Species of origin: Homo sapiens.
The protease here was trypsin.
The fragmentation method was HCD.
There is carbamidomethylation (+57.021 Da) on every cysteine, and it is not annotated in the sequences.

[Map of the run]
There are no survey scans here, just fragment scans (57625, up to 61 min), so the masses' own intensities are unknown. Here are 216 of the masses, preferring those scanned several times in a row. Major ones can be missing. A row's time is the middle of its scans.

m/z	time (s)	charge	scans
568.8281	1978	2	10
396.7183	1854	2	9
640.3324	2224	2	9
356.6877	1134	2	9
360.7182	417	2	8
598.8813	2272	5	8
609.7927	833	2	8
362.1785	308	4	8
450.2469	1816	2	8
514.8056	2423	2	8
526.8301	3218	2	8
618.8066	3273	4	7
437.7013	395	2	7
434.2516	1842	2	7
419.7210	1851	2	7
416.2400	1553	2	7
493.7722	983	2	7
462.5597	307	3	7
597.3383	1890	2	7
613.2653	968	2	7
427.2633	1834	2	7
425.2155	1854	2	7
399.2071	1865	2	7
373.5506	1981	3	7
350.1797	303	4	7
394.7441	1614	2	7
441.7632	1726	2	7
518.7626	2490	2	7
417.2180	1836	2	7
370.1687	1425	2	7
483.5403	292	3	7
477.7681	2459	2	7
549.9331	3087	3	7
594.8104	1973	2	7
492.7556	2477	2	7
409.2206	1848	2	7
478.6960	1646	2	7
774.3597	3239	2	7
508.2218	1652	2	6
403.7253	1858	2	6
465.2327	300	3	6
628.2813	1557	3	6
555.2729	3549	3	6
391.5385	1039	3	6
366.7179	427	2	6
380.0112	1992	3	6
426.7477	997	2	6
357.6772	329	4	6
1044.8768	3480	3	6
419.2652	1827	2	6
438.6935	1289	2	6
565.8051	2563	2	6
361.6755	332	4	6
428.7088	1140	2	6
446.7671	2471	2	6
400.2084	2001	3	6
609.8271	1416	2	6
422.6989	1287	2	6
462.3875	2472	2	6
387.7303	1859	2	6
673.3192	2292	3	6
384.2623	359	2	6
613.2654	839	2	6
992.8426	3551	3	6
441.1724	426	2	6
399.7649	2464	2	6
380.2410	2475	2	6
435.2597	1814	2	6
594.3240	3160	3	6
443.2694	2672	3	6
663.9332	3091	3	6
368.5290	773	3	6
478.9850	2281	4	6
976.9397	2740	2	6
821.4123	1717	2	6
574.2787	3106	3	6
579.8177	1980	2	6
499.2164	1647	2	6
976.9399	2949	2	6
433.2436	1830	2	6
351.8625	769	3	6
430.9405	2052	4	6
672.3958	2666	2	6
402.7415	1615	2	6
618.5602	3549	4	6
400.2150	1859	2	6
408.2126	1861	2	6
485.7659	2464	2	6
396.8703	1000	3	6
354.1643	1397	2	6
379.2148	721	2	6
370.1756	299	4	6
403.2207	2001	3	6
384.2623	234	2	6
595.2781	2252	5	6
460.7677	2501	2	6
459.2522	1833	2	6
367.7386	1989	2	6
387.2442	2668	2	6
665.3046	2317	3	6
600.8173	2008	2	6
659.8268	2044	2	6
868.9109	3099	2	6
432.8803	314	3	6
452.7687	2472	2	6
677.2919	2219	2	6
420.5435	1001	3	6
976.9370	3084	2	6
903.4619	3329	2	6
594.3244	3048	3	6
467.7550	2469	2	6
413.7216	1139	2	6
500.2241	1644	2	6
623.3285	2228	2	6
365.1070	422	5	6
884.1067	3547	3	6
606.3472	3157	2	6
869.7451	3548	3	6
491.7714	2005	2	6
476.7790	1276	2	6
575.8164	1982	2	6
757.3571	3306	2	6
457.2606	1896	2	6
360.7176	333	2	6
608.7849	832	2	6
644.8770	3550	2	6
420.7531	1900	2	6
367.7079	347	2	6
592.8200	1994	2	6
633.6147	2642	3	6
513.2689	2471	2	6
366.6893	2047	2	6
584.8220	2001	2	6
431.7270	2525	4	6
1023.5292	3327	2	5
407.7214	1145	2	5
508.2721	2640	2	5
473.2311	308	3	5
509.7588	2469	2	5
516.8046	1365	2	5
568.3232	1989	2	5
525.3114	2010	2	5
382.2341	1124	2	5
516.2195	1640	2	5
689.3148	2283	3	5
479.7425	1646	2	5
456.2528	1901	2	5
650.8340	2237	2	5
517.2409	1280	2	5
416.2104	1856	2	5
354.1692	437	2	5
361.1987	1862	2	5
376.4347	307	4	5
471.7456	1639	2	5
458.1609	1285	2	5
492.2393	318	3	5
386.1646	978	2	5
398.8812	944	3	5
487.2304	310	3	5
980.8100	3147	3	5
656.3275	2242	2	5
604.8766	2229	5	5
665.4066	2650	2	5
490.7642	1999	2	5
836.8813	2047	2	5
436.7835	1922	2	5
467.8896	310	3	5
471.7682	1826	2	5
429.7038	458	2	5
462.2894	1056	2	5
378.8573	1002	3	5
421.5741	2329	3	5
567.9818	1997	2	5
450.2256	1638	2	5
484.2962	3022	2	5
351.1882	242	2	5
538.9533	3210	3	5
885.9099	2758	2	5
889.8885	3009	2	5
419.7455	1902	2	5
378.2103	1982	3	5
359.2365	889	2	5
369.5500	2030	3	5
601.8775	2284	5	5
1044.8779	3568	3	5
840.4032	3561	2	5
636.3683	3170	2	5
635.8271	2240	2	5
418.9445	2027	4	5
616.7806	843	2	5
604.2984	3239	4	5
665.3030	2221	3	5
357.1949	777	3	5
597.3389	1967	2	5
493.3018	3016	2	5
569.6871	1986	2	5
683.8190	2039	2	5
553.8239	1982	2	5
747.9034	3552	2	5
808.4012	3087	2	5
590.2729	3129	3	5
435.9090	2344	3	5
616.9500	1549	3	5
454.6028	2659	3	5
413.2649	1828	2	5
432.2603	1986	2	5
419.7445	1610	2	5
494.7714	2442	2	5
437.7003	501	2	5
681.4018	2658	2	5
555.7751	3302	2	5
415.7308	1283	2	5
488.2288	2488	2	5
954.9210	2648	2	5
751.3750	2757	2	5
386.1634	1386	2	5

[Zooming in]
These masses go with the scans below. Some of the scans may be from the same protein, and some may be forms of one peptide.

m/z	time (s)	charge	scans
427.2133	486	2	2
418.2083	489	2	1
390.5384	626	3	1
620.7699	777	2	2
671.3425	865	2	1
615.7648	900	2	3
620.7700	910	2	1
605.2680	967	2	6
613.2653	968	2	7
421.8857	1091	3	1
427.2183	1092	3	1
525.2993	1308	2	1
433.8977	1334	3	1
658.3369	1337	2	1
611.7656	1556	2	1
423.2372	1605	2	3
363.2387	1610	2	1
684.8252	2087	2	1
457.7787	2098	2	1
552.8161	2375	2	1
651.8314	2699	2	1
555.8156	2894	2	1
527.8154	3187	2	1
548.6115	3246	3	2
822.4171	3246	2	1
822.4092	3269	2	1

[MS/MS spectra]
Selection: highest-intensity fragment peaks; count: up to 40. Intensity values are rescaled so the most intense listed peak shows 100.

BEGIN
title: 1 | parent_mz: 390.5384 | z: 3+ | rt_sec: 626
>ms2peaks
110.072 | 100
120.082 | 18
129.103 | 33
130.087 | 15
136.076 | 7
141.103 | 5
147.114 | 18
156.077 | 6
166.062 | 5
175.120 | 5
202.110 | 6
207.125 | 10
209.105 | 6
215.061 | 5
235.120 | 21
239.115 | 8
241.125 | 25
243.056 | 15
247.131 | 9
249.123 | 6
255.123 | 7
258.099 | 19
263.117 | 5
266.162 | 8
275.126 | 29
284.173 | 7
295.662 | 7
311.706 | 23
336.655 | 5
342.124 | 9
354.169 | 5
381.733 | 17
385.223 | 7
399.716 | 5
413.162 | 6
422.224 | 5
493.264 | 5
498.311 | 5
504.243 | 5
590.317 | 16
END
Peak assignments: 147.114 y1, 284.173 y2, 385.223 y3, 498.311 y4, 399.716 y6^2, 275.126 b2, 263.117 b4^2, 336.655 b5^2, 129.103 y1-H2O, 130.087 y1-NH3, 266.162 y2-H2O, 354.169 b3-H2O, 247.131 a2, 207.125 int HP-CO, 235.120 int HP, 239.115 int TH, 110.072 Imm-H, 120.082 Imm-F
Leading candidate: HHPH[+15.9949]FLTHK (65%); else HHP[+15.9949]HFLTHK (5%)
The doubt is over which residue is modified.
Source protein: Unconventional myosin-Ic (MYO1C, O00159), if the peptide is right

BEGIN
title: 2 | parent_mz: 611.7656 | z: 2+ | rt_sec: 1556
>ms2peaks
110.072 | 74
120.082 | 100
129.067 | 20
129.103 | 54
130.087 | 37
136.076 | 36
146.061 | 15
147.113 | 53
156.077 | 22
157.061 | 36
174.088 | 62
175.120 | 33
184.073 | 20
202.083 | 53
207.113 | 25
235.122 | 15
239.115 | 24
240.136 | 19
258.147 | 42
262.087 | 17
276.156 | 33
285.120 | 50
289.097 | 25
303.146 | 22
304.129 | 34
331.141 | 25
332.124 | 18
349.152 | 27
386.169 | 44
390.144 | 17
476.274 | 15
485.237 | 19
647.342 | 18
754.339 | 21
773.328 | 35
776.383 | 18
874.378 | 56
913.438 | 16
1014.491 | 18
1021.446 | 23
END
Peak assignments: 285.120 y2, 386.169 y3, 485.237 y4, 773.328 y6, 874.378 y7, 1021.446 y8, 202.083 b2, 349.152 b3, 184.073 b2-H2O, 331.141 b3-H2O, 332.124 b3-NH3, 174.088 a2, 239.115 int TH, 262.087 int TC, 289.097 int CQ, 390.144 int TCQ, 110.072 Imm-H, 120.082 Imm-F
Leading candidate: NSFTCQVTHE (99%)

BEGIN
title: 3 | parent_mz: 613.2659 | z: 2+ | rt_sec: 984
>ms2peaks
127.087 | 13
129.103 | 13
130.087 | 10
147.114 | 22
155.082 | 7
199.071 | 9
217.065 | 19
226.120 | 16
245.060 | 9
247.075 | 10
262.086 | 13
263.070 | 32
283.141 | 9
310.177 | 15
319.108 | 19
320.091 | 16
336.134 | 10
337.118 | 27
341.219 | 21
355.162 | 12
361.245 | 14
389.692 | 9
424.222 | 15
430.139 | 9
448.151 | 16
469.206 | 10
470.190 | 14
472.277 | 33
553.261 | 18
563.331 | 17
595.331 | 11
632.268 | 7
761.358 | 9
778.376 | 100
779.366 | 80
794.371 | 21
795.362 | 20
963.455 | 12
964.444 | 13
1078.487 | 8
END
Peak assignments: 147.114 y1, 310.177 y2, 424.222 y3, 553.261 y4, 778.376 y6, 389.692 y6^2, 963.455 y8, 1078.487 y9, 263.070 b2, 320.091 b3, 448.151 b4, 129.103 y1-H2O, 130.087 y1-NH3, 761.358 y6-NH3, 199.071 b2-CH4SO, 245.060 b2-H2O, 430.139 b4-H2O, 226.120 int QP, 283.141 int GQP, 355.162 int PQE, 469.206 int PQEN, 632.268 int PQENY
Leading candidate: M[+15.9949]N[+0.9840]GQPQENYK (80%); else M[+15.9949]NGQ[+0.9840]PQENYK (20%)
The doubt is over which residue is modified.

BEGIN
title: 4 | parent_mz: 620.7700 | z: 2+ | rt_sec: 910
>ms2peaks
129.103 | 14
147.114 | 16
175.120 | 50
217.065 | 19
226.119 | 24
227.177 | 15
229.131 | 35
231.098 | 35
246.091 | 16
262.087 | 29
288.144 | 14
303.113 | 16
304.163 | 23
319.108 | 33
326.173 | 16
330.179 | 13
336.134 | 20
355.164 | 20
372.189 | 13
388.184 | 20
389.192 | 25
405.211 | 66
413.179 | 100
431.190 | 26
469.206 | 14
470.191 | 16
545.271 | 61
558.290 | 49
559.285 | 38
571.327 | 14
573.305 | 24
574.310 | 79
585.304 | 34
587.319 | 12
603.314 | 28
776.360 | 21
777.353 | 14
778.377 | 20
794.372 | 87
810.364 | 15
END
Peak assignments: 147.114 y1, 794.372 y6, 262.087 b2, 319.108 b3, 129.103 y1-H2O, 776.360 y6-H2O, 777.353 y6-NH3
Leading candidate: M[+15.9949]NGQP[+15.9949]QENYK (25%)

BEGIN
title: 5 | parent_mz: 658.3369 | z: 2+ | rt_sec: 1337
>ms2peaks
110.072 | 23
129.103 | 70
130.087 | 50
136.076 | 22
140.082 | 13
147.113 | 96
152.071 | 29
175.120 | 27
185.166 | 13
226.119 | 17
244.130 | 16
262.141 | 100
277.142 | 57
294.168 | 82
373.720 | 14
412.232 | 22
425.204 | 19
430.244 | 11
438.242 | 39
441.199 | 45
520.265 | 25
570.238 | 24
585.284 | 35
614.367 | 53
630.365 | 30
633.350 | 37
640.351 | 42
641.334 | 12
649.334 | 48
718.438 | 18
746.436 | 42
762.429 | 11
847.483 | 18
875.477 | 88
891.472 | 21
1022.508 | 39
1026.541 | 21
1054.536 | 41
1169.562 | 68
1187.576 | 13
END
Peak assignments: no ion series assigned
Leading candidate: no confident match

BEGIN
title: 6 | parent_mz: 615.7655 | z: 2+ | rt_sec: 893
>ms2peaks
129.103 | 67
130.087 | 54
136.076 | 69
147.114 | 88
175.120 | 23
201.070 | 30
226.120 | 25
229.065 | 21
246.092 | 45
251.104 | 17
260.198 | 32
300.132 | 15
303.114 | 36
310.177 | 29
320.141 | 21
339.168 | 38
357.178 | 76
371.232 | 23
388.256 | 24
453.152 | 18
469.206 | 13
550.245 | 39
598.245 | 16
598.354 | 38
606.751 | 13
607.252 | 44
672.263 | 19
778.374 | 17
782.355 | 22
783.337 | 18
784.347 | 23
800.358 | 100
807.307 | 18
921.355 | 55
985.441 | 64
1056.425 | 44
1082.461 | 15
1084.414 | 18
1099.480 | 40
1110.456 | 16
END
Peak assignments: 147.114 y1, 310.177 y2, 800.358 y6, 985.441 y8, 1099.480 y9, 550.245 y9^2, 246.092 b2, 303.114 b3, 807.307 b7, 921.355 b8, 1084.414 b9, 129.103 y1-H2O, 130.087 y1-NH3, 782.355 y6-H2O, 783.337 y6-NH3, 1082.461 y9-NH3, 229.065 b2-NH3, 1056.425 a9, 607.252 parent-NH3^2, 226.120 int QP, 300.132 int NGQ, 136.076 Imm-Y
Leading candidate: MNGQPQENYK with a sodium ion in place of a proton (+21.982 Da); the site is not settled (90%)

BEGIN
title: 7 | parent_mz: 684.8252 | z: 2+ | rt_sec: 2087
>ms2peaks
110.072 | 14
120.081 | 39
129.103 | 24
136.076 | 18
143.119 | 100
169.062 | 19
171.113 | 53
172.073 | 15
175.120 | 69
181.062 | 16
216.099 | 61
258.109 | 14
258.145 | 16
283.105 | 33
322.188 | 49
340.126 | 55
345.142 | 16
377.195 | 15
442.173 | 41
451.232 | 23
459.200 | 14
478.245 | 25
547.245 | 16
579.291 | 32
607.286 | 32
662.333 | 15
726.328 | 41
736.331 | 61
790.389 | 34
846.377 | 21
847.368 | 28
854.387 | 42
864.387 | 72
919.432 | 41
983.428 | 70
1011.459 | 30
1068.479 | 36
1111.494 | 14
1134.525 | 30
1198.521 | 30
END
Peak assignments: 175.120 y1, 322.188 y2, 451.232 y3, 579.291 y4, 726.328 y5, 854.387 y6, 983.428 y7, 1111.494 y8, 1198.521 y9, 171.113 b2, 258.145 b3, 662.333 y5-CH4SO, 790.389 y6-CH4SO, 919.432 y7-CH4SO, 547.245 y8-H2O^2, 1134.525 y9-CH4SO, 143.119 a2, 216.099 int SQ, 258.109 int QE, 345.142 int SQE, 120.081 Imm-F
Leading candidate: GISQEQM[+15.9949]QEFR (90%)
Source protein: Alpha-actinin-4 (ACTN4, O43707)

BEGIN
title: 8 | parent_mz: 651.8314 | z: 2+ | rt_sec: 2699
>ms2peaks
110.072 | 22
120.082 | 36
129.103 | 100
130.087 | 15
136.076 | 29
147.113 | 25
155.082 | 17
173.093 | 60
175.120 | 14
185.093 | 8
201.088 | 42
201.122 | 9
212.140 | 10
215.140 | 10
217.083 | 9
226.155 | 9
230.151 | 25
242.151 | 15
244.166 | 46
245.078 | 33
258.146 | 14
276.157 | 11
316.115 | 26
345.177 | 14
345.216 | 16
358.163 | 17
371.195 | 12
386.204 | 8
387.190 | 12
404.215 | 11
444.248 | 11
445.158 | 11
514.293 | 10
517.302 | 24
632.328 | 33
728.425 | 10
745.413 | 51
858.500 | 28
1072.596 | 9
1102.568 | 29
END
Peak assignments: no ion series assigned
Leading candidate: not identified

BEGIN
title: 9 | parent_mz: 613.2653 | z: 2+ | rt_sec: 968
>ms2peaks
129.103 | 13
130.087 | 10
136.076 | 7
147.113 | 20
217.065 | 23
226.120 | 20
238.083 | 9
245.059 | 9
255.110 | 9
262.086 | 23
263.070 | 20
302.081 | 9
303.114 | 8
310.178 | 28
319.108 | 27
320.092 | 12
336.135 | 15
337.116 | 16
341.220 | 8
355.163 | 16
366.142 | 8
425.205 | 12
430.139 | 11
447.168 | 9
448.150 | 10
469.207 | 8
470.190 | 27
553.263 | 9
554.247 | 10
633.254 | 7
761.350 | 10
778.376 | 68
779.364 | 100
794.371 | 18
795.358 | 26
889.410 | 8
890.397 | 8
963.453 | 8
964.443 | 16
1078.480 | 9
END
Peak assignments: 147.113 y1, 310.178 y2, 425.205 y3, 554.247 y4, 779.364 y6, 964.443 y8, 1078.480 y9, 262.086 b2, 319.108 b3, 447.168 b4, 129.103 y1-H2O, 130.087 y1-NH3, 761.350 y6-H2O, 889.410 y7-H2O, 890.397 y7-NH3, 245.059 b2-NH3, 255.110 b3-CH4SO, 302.081 b3-NH3, 430.139 b4-NH3, 226.120 int QP, 355.163 int PQE, 470.190 int PQEN[+0.9840], 633.254 int PQEN[+0.9840]Y, 136.076 Imm-Y
Leading candidate: M[+15.9949]NGQPQEN[+0.9840]YK (95%)

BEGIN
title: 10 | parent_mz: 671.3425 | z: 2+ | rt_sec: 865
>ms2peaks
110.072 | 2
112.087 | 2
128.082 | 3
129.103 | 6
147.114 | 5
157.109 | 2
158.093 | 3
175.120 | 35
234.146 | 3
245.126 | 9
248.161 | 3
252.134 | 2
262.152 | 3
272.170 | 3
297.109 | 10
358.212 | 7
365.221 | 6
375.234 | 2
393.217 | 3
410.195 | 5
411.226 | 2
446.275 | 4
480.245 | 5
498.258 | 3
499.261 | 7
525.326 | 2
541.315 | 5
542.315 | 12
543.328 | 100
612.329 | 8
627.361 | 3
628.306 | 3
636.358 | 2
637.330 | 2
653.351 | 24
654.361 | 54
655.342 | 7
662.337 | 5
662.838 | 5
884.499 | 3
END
Peak assignments: no ion series assigned
Leading candidate: unidentified

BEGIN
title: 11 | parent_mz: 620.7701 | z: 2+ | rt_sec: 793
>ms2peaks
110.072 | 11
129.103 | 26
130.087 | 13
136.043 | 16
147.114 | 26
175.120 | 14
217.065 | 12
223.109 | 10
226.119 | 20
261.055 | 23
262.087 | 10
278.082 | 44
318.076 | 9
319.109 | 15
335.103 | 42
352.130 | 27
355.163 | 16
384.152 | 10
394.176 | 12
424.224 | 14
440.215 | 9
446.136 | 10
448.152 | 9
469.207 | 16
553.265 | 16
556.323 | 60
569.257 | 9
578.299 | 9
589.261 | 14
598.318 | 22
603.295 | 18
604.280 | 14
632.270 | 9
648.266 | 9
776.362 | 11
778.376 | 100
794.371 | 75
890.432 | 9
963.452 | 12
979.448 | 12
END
Peak assignments: 147.114 y1, 424.224 y3, 553.265 y4, 778.376 y6, 963.452 y8, 278.082 b2, 335.103 b3, 129.103 y1-H2O, 130.087 y1-NH3, 261.055 b2-NH3, 318.076 b3-NH3, 446.136 b4-NH3, 136.043 a1, 355.163 int PQE, 469.207 int PQEN, 632.270 int PQENY
Leading candidate: M[+31.9898]NGQPQENYK (90%)

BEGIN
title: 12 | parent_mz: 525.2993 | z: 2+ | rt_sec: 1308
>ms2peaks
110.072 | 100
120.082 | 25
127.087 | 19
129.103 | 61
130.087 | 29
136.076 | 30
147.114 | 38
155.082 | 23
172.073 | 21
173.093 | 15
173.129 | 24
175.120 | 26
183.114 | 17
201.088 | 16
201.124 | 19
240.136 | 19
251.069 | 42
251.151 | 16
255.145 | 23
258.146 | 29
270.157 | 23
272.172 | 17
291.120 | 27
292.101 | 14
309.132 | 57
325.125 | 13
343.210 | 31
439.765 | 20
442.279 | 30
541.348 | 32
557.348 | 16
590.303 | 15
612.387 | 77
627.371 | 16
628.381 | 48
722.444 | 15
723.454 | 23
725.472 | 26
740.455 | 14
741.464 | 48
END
Peak assignments: no ion series assigned
Leading candidate: no confident match

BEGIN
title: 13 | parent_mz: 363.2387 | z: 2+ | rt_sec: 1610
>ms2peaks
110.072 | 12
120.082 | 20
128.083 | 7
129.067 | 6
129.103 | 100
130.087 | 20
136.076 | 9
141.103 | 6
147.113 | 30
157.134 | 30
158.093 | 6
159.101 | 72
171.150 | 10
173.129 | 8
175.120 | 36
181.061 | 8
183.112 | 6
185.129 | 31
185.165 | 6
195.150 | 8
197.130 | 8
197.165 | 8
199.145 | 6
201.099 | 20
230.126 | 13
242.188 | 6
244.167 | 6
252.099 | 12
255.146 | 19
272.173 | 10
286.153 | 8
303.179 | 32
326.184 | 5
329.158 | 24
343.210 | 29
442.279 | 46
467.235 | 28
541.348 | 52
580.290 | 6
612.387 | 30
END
Peak assignments: 175.120 y1, 272.173 y2, 343.210 y3, 442.279 y4, 541.348 y5, 612.387 y6, 185.129 b2, 158.093 y1-NH3, 255.146 y2-NH3, 326.184 y3-NH3, 157.134 a2
Leading candidate: LAVVAPR (99%)
Source protein: Unconventional myosin-Ic (MYO1C, O00159)

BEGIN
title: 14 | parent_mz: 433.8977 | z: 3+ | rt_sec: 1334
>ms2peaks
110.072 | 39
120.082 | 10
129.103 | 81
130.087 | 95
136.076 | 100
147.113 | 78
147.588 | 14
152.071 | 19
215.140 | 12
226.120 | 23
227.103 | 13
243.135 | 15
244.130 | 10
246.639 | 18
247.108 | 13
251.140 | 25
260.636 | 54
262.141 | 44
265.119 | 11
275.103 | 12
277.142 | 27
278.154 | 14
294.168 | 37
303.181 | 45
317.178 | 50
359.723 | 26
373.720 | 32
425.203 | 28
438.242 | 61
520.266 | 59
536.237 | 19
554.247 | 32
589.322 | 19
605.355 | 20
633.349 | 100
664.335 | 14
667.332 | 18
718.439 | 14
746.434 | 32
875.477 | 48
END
Peak assignments: 147.113 y1, 262.141 y2, 425.203 y3, 554.247 y4, 667.332 y5, 294.168 b2, 147.588 b2^2, 520.266 b4, 260.636 b4^2, 633.349 b5, 317.178 b5^2, 746.434 b6, 373.720 b6^2, 875.477 b7, 438.242 b7^2, 129.103 y1-H2O, 130.087 y1-NH3, 244.130 y2-H2O, 536.237 y4-H2O, 277.142 b2-NH3, 605.355 a5, 718.439 a6, 215.140 int EL-CO, 227.103 int PE, 243.135 int EL, 110.072 Imm-H, 136.076 Imm-Y
Leading candidate: HRPELIEYDK (99%)
Source protein: Alpha-actinin-4 (ACTN4, O43707)

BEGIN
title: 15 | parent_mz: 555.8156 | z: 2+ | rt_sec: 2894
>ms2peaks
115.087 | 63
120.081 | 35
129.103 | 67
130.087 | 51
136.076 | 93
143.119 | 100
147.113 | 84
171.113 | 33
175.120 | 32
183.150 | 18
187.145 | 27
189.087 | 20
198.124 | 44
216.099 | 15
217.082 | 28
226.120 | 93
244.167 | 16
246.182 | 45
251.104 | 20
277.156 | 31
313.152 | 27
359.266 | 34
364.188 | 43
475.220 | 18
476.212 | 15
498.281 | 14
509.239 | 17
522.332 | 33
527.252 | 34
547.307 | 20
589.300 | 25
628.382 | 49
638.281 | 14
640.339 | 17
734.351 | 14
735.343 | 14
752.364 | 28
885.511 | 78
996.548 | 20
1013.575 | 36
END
Peak assignments: 147.113 y1, 246.182 y2, 359.266 y3, 522.332 y4, 885.511 y7, 1013.575 y8, 226.120 b2, 313.152 b3, 476.212 b4, 589.300 b5, 752.364 b6, 129.103 y1-H2O, 130.087 y1-NH3, 996.548 y8-NH3, 498.281 y8-H2O^2, 734.351 b6-H2O, 735.343 b6-NH3, 198.124 a2, 547.307 parent-NH3^2, 216.099 int QS, 251.104 int SY, 277.156 int YL, 364.188 int SYL, 527.252 int SYLY, 136.076 Imm-Y
Leading candidate: PQSYLYLVK (99%)
Source protein: Unconventional myosin-Ic (MYO1C, O00159)

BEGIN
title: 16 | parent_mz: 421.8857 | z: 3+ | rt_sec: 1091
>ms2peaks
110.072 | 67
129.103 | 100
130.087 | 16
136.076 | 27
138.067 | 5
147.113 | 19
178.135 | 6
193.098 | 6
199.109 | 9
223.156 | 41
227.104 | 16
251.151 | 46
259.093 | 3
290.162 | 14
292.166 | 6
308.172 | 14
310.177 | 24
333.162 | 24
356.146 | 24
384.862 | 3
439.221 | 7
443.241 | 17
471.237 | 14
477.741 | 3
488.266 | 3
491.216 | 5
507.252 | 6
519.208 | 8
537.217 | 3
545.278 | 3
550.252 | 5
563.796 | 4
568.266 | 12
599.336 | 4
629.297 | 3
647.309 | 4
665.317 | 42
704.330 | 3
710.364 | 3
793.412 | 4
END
Peak assignments: 147.113 y1, 310.177 y2, 439.221 y3, 568.266 y4, 665.317 y5, 333.162 y5^2, 793.412 y6, 507.252 y8^2, 563.796 y9^2, 251.151 b2, 308.172 b3, 471.237 b4, 599.336 b5, 477.741 b8^2, 129.103 y1-H2O, 130.087 y1-NH3, 292.166 y2-H2O, 550.252 y4-H2O, 647.309 y5-H2O, 290.162 b3-H2O, 223.156 a2, 443.241 a4, 199.109 int PE-CO, 227.104 int PE, 259.093 int EE, 356.146 int PEE, 519.208 int PEEY, 110.072 Imm-H, 136.076 Imm-Y
Leading candidate: HLGYKPEEYK (99%)
Source protein: Unconventional myosin-Ic (MYO1C, O00159)

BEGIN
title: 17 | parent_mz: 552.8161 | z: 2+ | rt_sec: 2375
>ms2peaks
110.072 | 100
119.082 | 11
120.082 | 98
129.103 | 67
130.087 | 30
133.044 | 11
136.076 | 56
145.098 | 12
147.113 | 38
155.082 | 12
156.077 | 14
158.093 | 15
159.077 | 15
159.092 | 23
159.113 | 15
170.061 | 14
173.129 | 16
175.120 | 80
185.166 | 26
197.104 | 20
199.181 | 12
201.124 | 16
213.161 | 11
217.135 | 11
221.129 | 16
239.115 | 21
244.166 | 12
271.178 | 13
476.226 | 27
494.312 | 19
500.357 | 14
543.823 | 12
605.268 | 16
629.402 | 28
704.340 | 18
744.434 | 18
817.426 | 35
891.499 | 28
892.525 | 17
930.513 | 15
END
Peak assignments: 175.120 y1, 500.357 y4, 629.402 y5, 744.434 y6, 891.499 y7, 476.226 b4, 605.268 b5, 704.340 b6, 817.426 b7, 930.513 b8, 158.093 y1-NH3, 271.178 y2-NH3, 197.104 b2-NH3, 185.166 int VL-CO, 213.161 int VL, 120.082 Imm-F
Leading candidate: GRFDEVLIR (99%)
Source protein: Unconventional myosin-Ic (MYO1C, O00159)

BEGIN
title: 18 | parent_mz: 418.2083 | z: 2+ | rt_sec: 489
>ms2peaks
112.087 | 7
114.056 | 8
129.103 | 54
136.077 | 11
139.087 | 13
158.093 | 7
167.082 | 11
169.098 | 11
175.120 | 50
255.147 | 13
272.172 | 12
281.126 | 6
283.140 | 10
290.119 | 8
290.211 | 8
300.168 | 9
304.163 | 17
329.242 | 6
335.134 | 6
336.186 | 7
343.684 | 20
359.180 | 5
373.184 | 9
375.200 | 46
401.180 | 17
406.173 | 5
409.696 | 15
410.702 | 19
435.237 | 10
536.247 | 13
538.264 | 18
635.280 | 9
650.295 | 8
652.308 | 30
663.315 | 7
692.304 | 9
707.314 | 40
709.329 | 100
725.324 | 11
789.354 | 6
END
Peak assignments: 175.120 y1, 304.163 y2, 373.184 y3, 536.247 y4, 650.295 y5, 707.314 y6, 300.168 b3, 158.093 y1-NH3, 169.098 b2-NH3, 283.140 b3-NH3, 272.172 a3, 409.696 parent-NH3^2, 335.134 int GNY, 112.087 Imm-R-NH3, 136.077 Imm-Y
Leading candidate: KGNYS[-18.0106]ER (85%)
Source protein: Histone H2A type 1-D (H2AC7, P20671) (or a close relative)

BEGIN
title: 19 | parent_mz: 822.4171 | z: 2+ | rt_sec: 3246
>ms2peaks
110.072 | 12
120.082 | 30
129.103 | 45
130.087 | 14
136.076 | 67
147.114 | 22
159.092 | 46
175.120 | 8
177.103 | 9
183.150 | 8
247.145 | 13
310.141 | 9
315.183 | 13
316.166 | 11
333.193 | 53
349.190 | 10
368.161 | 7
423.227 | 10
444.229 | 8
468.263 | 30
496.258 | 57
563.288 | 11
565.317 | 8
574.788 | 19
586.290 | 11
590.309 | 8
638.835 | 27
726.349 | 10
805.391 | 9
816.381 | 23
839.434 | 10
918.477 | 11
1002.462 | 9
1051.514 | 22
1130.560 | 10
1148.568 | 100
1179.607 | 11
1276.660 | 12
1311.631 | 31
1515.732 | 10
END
Peak assignments: 147.114 y1, 563.288 y4, 726.349 y5, 839.434 y6, 1051.514 y8, 1148.568 y9, 574.788 y9^2, 1515.732 y12, 333.193 b3, 496.258 b4, 805.391 b7, 918.477 b8, 1311.631 b11, 129.103 y1-H2O, 130.087 y1-NH3, 444.229 y3-H2O, 1130.560 y9-H2O, 315.183 b3-H2O, 316.166 b3-NH3, 468.263 a4, 310.141 int PPD, 368.161 int GFY, 423.227 int PPDI, 586.290 int PPDIY, 120.082 Imm-F, 136.076 Imm-Y, 159.092 Imm-W
Leading candidate: KGFYPPDIYTEWK (99%)

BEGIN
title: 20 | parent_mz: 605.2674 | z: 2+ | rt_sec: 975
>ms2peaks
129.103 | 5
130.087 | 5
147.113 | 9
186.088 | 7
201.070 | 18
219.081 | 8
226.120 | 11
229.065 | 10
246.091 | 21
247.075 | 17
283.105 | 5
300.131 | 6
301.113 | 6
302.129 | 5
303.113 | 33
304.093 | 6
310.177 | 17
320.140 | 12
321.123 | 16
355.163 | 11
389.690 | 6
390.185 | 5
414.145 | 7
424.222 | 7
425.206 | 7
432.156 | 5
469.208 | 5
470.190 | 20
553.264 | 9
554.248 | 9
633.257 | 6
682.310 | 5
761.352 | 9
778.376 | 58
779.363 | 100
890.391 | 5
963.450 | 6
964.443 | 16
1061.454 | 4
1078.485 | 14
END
Against scan 9, this peptide measures about 16.00 Da lighter. The peaks in common include scan 9's y1, y2, y3, y4, y6, y8 and y9. Moved by the same mass: scan 9's b2 to 246.091, b3 to 303.113.
Peak assignments: 147.113 y1, 310.177 y2, 425.206 y3, 554.248 y4, 682.310 y5, 779.363 y6, 390.185 y6^2, 964.443 y8, 1078.485 y9, 246.091 b2, 303.113 b3, 129.103 y1-H2O, 130.087 y1-NH3, 761.352 y6-H2O, 890.391 y7-NH3, 1061.454 y9-NH3, 229.065 b2-NH3, 414.145 b4-NH3, 186.088 int GQ, 226.120 int QP, 300.131 int NGQ, 355.163 int PQE, 470.190 int PQEN[+0.9840], 633.257 int PQEN[+0.9840]Y
Leading candidate: MNGQPQEN[+0.9840]YK (70%); else MNGQPQ[+0.9840]ENYK (25%)
The doubt is over which residue is modified.

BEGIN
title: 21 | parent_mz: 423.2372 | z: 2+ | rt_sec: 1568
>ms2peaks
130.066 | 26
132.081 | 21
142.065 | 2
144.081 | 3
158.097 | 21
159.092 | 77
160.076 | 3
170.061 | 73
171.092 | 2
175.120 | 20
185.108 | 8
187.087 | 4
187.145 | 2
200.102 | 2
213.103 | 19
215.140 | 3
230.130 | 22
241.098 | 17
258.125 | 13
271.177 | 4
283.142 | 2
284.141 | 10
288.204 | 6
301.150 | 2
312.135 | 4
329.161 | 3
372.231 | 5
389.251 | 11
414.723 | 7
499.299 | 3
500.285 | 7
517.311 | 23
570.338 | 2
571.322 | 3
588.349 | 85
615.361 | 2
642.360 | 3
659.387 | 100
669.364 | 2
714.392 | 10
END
Peak assignments: 175.120 y1, 288.204 y2, 389.251 y3, 517.311 y4, 588.349 y5, 659.387 y6, 258.125 b2, 329.161 b3, 271.177 y2-NH3, 499.299 y4-H2O, 500.285 y4-NH3, 570.338 y5-H2O, 571.322 y5-NH3, 642.360 y6-NH3, 230.130 a2, 414.723 parent-NH3^2, 187.145 int TI-CO, 200.102 int AQ, 215.140 int TI, 283.142 int AQT-H2O, 301.150 int AQT, 159.092 Imm-W
Leading candidate: WAAQTIR (99%)
Source protein: Unconventional myosin-Ic (MYO1C, O00159)

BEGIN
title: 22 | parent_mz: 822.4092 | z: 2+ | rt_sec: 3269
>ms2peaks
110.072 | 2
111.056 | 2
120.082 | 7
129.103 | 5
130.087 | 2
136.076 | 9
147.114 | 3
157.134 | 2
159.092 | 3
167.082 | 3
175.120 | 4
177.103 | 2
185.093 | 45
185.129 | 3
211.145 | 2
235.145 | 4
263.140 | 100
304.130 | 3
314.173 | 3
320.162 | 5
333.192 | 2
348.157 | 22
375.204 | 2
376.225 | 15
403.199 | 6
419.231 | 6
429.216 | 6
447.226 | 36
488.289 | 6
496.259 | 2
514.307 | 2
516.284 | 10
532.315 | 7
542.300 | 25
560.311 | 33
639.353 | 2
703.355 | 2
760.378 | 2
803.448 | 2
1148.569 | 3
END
Peak assignments: 147.114 y1, 1148.569 y9, 333.192 b3, 496.259 b4, 403.199 b7^2, 129.103 y1-H2O, 130.087 y1-NH3, 120.082 Imm-F, 136.076 Imm-Y, 159.092 Imm-W
Leading candidate: KGFYPPDIYTEWK (30%)

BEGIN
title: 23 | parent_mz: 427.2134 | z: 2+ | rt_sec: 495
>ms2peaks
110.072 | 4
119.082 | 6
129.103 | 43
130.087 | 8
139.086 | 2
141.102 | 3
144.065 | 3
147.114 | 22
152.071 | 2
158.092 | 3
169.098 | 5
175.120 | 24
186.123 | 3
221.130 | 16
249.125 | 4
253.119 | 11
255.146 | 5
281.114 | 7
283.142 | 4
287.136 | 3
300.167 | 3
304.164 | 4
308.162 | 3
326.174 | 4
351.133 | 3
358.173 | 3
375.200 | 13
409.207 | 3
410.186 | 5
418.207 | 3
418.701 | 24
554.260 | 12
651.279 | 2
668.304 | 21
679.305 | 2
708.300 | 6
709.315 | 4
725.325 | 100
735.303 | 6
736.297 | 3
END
Against scan 18, the neutral mass is about 18.01 Da heavier. The peaks in common include that scan's b3, y1 and y2. Shifted by that mass: that scan's y4 to 554.260, y5 to 668.304, y6 to 725.325.
Peak assignments: 175.120 y1, 304.164 y2, 554.260 y4, 668.304 y5, 725.325 y6, 186.123 b2, 300.167 b3, 679.305 b6, 158.092 y1-NH3, 287.136 y2-NH3, 651.279 y5-NH3, 708.300 y6-NH3, 169.098 b2-NH3, 283.142 b3-NH3, 418.207 parent-H2O^2, 418.701 parent-NH3^2
Leading candidate: KGNYSER (99%)
Source protein: Histone H2A type 1-D (H2AC7, P20671) (or a close relative)

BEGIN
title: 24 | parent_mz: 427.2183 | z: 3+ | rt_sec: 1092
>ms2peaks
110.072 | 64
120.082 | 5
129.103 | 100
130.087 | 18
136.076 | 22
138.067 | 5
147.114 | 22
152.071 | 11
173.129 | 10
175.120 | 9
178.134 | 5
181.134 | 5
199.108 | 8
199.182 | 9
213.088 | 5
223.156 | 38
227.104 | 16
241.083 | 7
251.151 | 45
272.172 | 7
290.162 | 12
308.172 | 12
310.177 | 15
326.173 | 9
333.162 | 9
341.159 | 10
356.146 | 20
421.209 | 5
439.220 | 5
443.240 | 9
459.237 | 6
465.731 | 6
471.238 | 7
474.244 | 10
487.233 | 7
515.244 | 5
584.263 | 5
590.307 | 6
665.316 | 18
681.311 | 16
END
Against scan 16, the neutral mass is about 16.00 Da heavier. The peaks in common include scan 16's b2, b3, b4, y1, y2 and y3. Moved by the same mass, divided by the ion's charge: that scan's y5 to 681.311, y5^2 to 341.159, y8^2 to 515.244.
Peak assignments: 147.114 y1, 310.177 y2, 439.220 y3, 681.311 y5, 341.159 y5^2, 515.244 y8^2, 251.151 b2, 308.172 b3, 471.238 b4, 129.103 y1-H2O, 130.087 y1-NH3, 421.209 y3-H2O, 290.162 b3-H2O, 223.156 a2, 443.240 a4, 110.072 Imm-H, 136.076 Imm-Y
Leading candidate: HLGYKP[+15.9949]EEYK (65%)
Source protein: Unconventional myosin-Ic (MYO1C, O00159), if the peptide is right

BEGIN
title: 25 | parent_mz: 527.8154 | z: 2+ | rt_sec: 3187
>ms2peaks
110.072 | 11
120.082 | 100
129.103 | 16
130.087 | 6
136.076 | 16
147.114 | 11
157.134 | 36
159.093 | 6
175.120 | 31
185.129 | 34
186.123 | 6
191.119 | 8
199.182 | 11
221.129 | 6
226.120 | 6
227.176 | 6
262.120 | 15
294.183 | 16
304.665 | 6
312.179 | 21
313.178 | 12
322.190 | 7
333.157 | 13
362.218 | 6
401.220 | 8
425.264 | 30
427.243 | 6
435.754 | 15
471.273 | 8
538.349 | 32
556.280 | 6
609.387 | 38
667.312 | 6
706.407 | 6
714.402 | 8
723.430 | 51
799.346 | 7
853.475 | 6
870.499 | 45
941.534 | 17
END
Peak assignments: 175.120 y1, 312.179 y2, 425.264 y3, 538.349 y4, 609.387 y5, 723.430 y6, 362.218 y6^2, 870.499 y7, 435.754 y7^2, 941.534 y8, 471.273 y8^2, 185.129 b2, 706.407 y6-NH3, 853.475 y7-NH3, 427.243 y7-NH3^2, 157.134 a2, 199.182 int LI-CO, 227.176 int LI, 262.120 int FN, 333.157 int AFN, 110.072 Imm-H, 120.082 Imm-F
Leading candidate: LAFNALIHR (99%)
Source protein: Alpha-actinin-4 (ACTN4, O43707) (or a close relative)

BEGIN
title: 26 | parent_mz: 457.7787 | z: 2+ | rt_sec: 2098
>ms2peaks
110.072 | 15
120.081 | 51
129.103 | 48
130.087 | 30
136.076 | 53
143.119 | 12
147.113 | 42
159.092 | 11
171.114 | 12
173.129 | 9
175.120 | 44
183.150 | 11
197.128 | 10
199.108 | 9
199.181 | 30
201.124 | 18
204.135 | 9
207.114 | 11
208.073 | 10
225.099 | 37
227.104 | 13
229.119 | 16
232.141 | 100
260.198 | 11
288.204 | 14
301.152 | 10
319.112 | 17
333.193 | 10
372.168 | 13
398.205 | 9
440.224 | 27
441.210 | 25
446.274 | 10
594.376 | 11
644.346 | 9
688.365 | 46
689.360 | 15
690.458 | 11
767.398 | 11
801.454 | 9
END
Peak assignments: 147.113 y1, 260.198 y2, 690.458 y6, 225.099 b2, 372.168 b3, 129.103 y1-H2O, 130.087 y1-NH3, 110.072 Imm-H, 120.081 Imm-F
Leading candidate: SHFIVALK (98%)
Source protein: Aurora kinase B (AURKB, Q96GD4) (or a close relative)

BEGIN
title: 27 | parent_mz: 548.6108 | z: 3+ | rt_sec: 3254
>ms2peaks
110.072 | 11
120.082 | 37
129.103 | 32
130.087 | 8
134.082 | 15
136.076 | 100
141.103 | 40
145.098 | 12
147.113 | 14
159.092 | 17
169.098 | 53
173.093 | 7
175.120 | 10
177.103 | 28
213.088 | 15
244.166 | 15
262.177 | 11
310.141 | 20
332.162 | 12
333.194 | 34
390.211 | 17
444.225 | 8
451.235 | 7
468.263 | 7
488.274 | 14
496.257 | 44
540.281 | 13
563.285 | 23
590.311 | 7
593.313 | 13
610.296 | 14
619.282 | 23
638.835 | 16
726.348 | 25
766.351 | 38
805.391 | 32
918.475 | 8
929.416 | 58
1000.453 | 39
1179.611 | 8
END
The same neutral mass as scan 19, at another charge and at about the same time. Recurring here: that scan's b3, b4, b7, b8, y1, y4 and y5.
Peak assignments: 147.113 y1, 563.285 y4, 726.348 y5, 333.194 b3, 496.257 b4, 593.313 b5, 805.391 b7, 918.475 b8, 129.103 y1-H2O, 130.087 y1-NH3, 444.225 y3-H2O, 169.098 b2-NH3, 468.263 a4, 213.088 int PD, 310.141 int PPD, 120.082 Imm-F, 136.076 Imm-Y, 159.092 Imm-W
Leading candidate: KGFYPPDIYTEWK (99%)

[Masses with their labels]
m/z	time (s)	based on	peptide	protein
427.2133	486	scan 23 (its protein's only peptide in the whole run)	KGNYSER	H2AC7 (or a close relative) (rests on one peptide)
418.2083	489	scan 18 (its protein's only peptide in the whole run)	KGNYS[-18.0106]ER	H2AC7 (or a close relative) (rests on one peptide)
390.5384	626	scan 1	HHPH[+15.9949]FLTHK (uncertain)	MYO1C, if the peptide is right
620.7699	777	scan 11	M[+31.9898]NGQPQENYK	-
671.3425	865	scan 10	unlabelled	-
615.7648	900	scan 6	MNGQPQENYK plus a sodium ion in place of a proton (+21.982 Da), site not determined	-
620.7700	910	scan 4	M[+15.9949]NGQP[+15.9949]QENYK (only a guess)	-
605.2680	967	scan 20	MNGQPQEN[+0.9840]YK (site uncertain)	-
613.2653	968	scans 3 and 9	M[+15.9949]NGQPQEN[+0.9840]YK	-
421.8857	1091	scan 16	HLGYKPEEYK	MYO1C
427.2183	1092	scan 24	HLGYKP[+15.9949]EEYK (uncertain)	MYO1C, if the peptide is right
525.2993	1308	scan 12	unlabelled	-
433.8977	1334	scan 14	HRPELIEYDK	ACTN4
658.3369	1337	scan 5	unlabelled	-
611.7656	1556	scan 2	NSFTCQVTHE	-
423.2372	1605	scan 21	WAAQTIR	MYO1C
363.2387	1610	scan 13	LAVVAPR	MYO1C
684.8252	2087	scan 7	GISQEQM[+15.9949]QEFR	ACTN4
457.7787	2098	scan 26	SHFIVALK	AURKB (or a close relative)
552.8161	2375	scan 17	GRFDEVLIR	MYO1C
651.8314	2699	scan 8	unlabelled	-
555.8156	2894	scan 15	PQSYLYLVK	MYO1C
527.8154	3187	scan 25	LAFNALIHR	ACTN4 (or a close relative)
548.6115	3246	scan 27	KGFYPPDIYTEWK	-
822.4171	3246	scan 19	KGFYPPDIYTEWK	-
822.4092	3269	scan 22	KGFYPPDIYTEWK (only a guess)	-

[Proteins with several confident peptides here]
- Scans 7, 14 and 25: 3 peptides of Alpha-actinin-4 (ACTN4, O43707). These scans cover residues 196-214 and 761-771 of its 911 residues. 1 of the peptides could also come from a close relative.
- Scans 13, 15, 16, 17 and 21: 5 peptides of Unconventional myosin-Ic (MYO1C, O00159). These scans cover residues 261-269, 635-643, 700-709, 782-788 and 1053-1059 of its 1063 residues. Scans 1 and 24 may belong here too.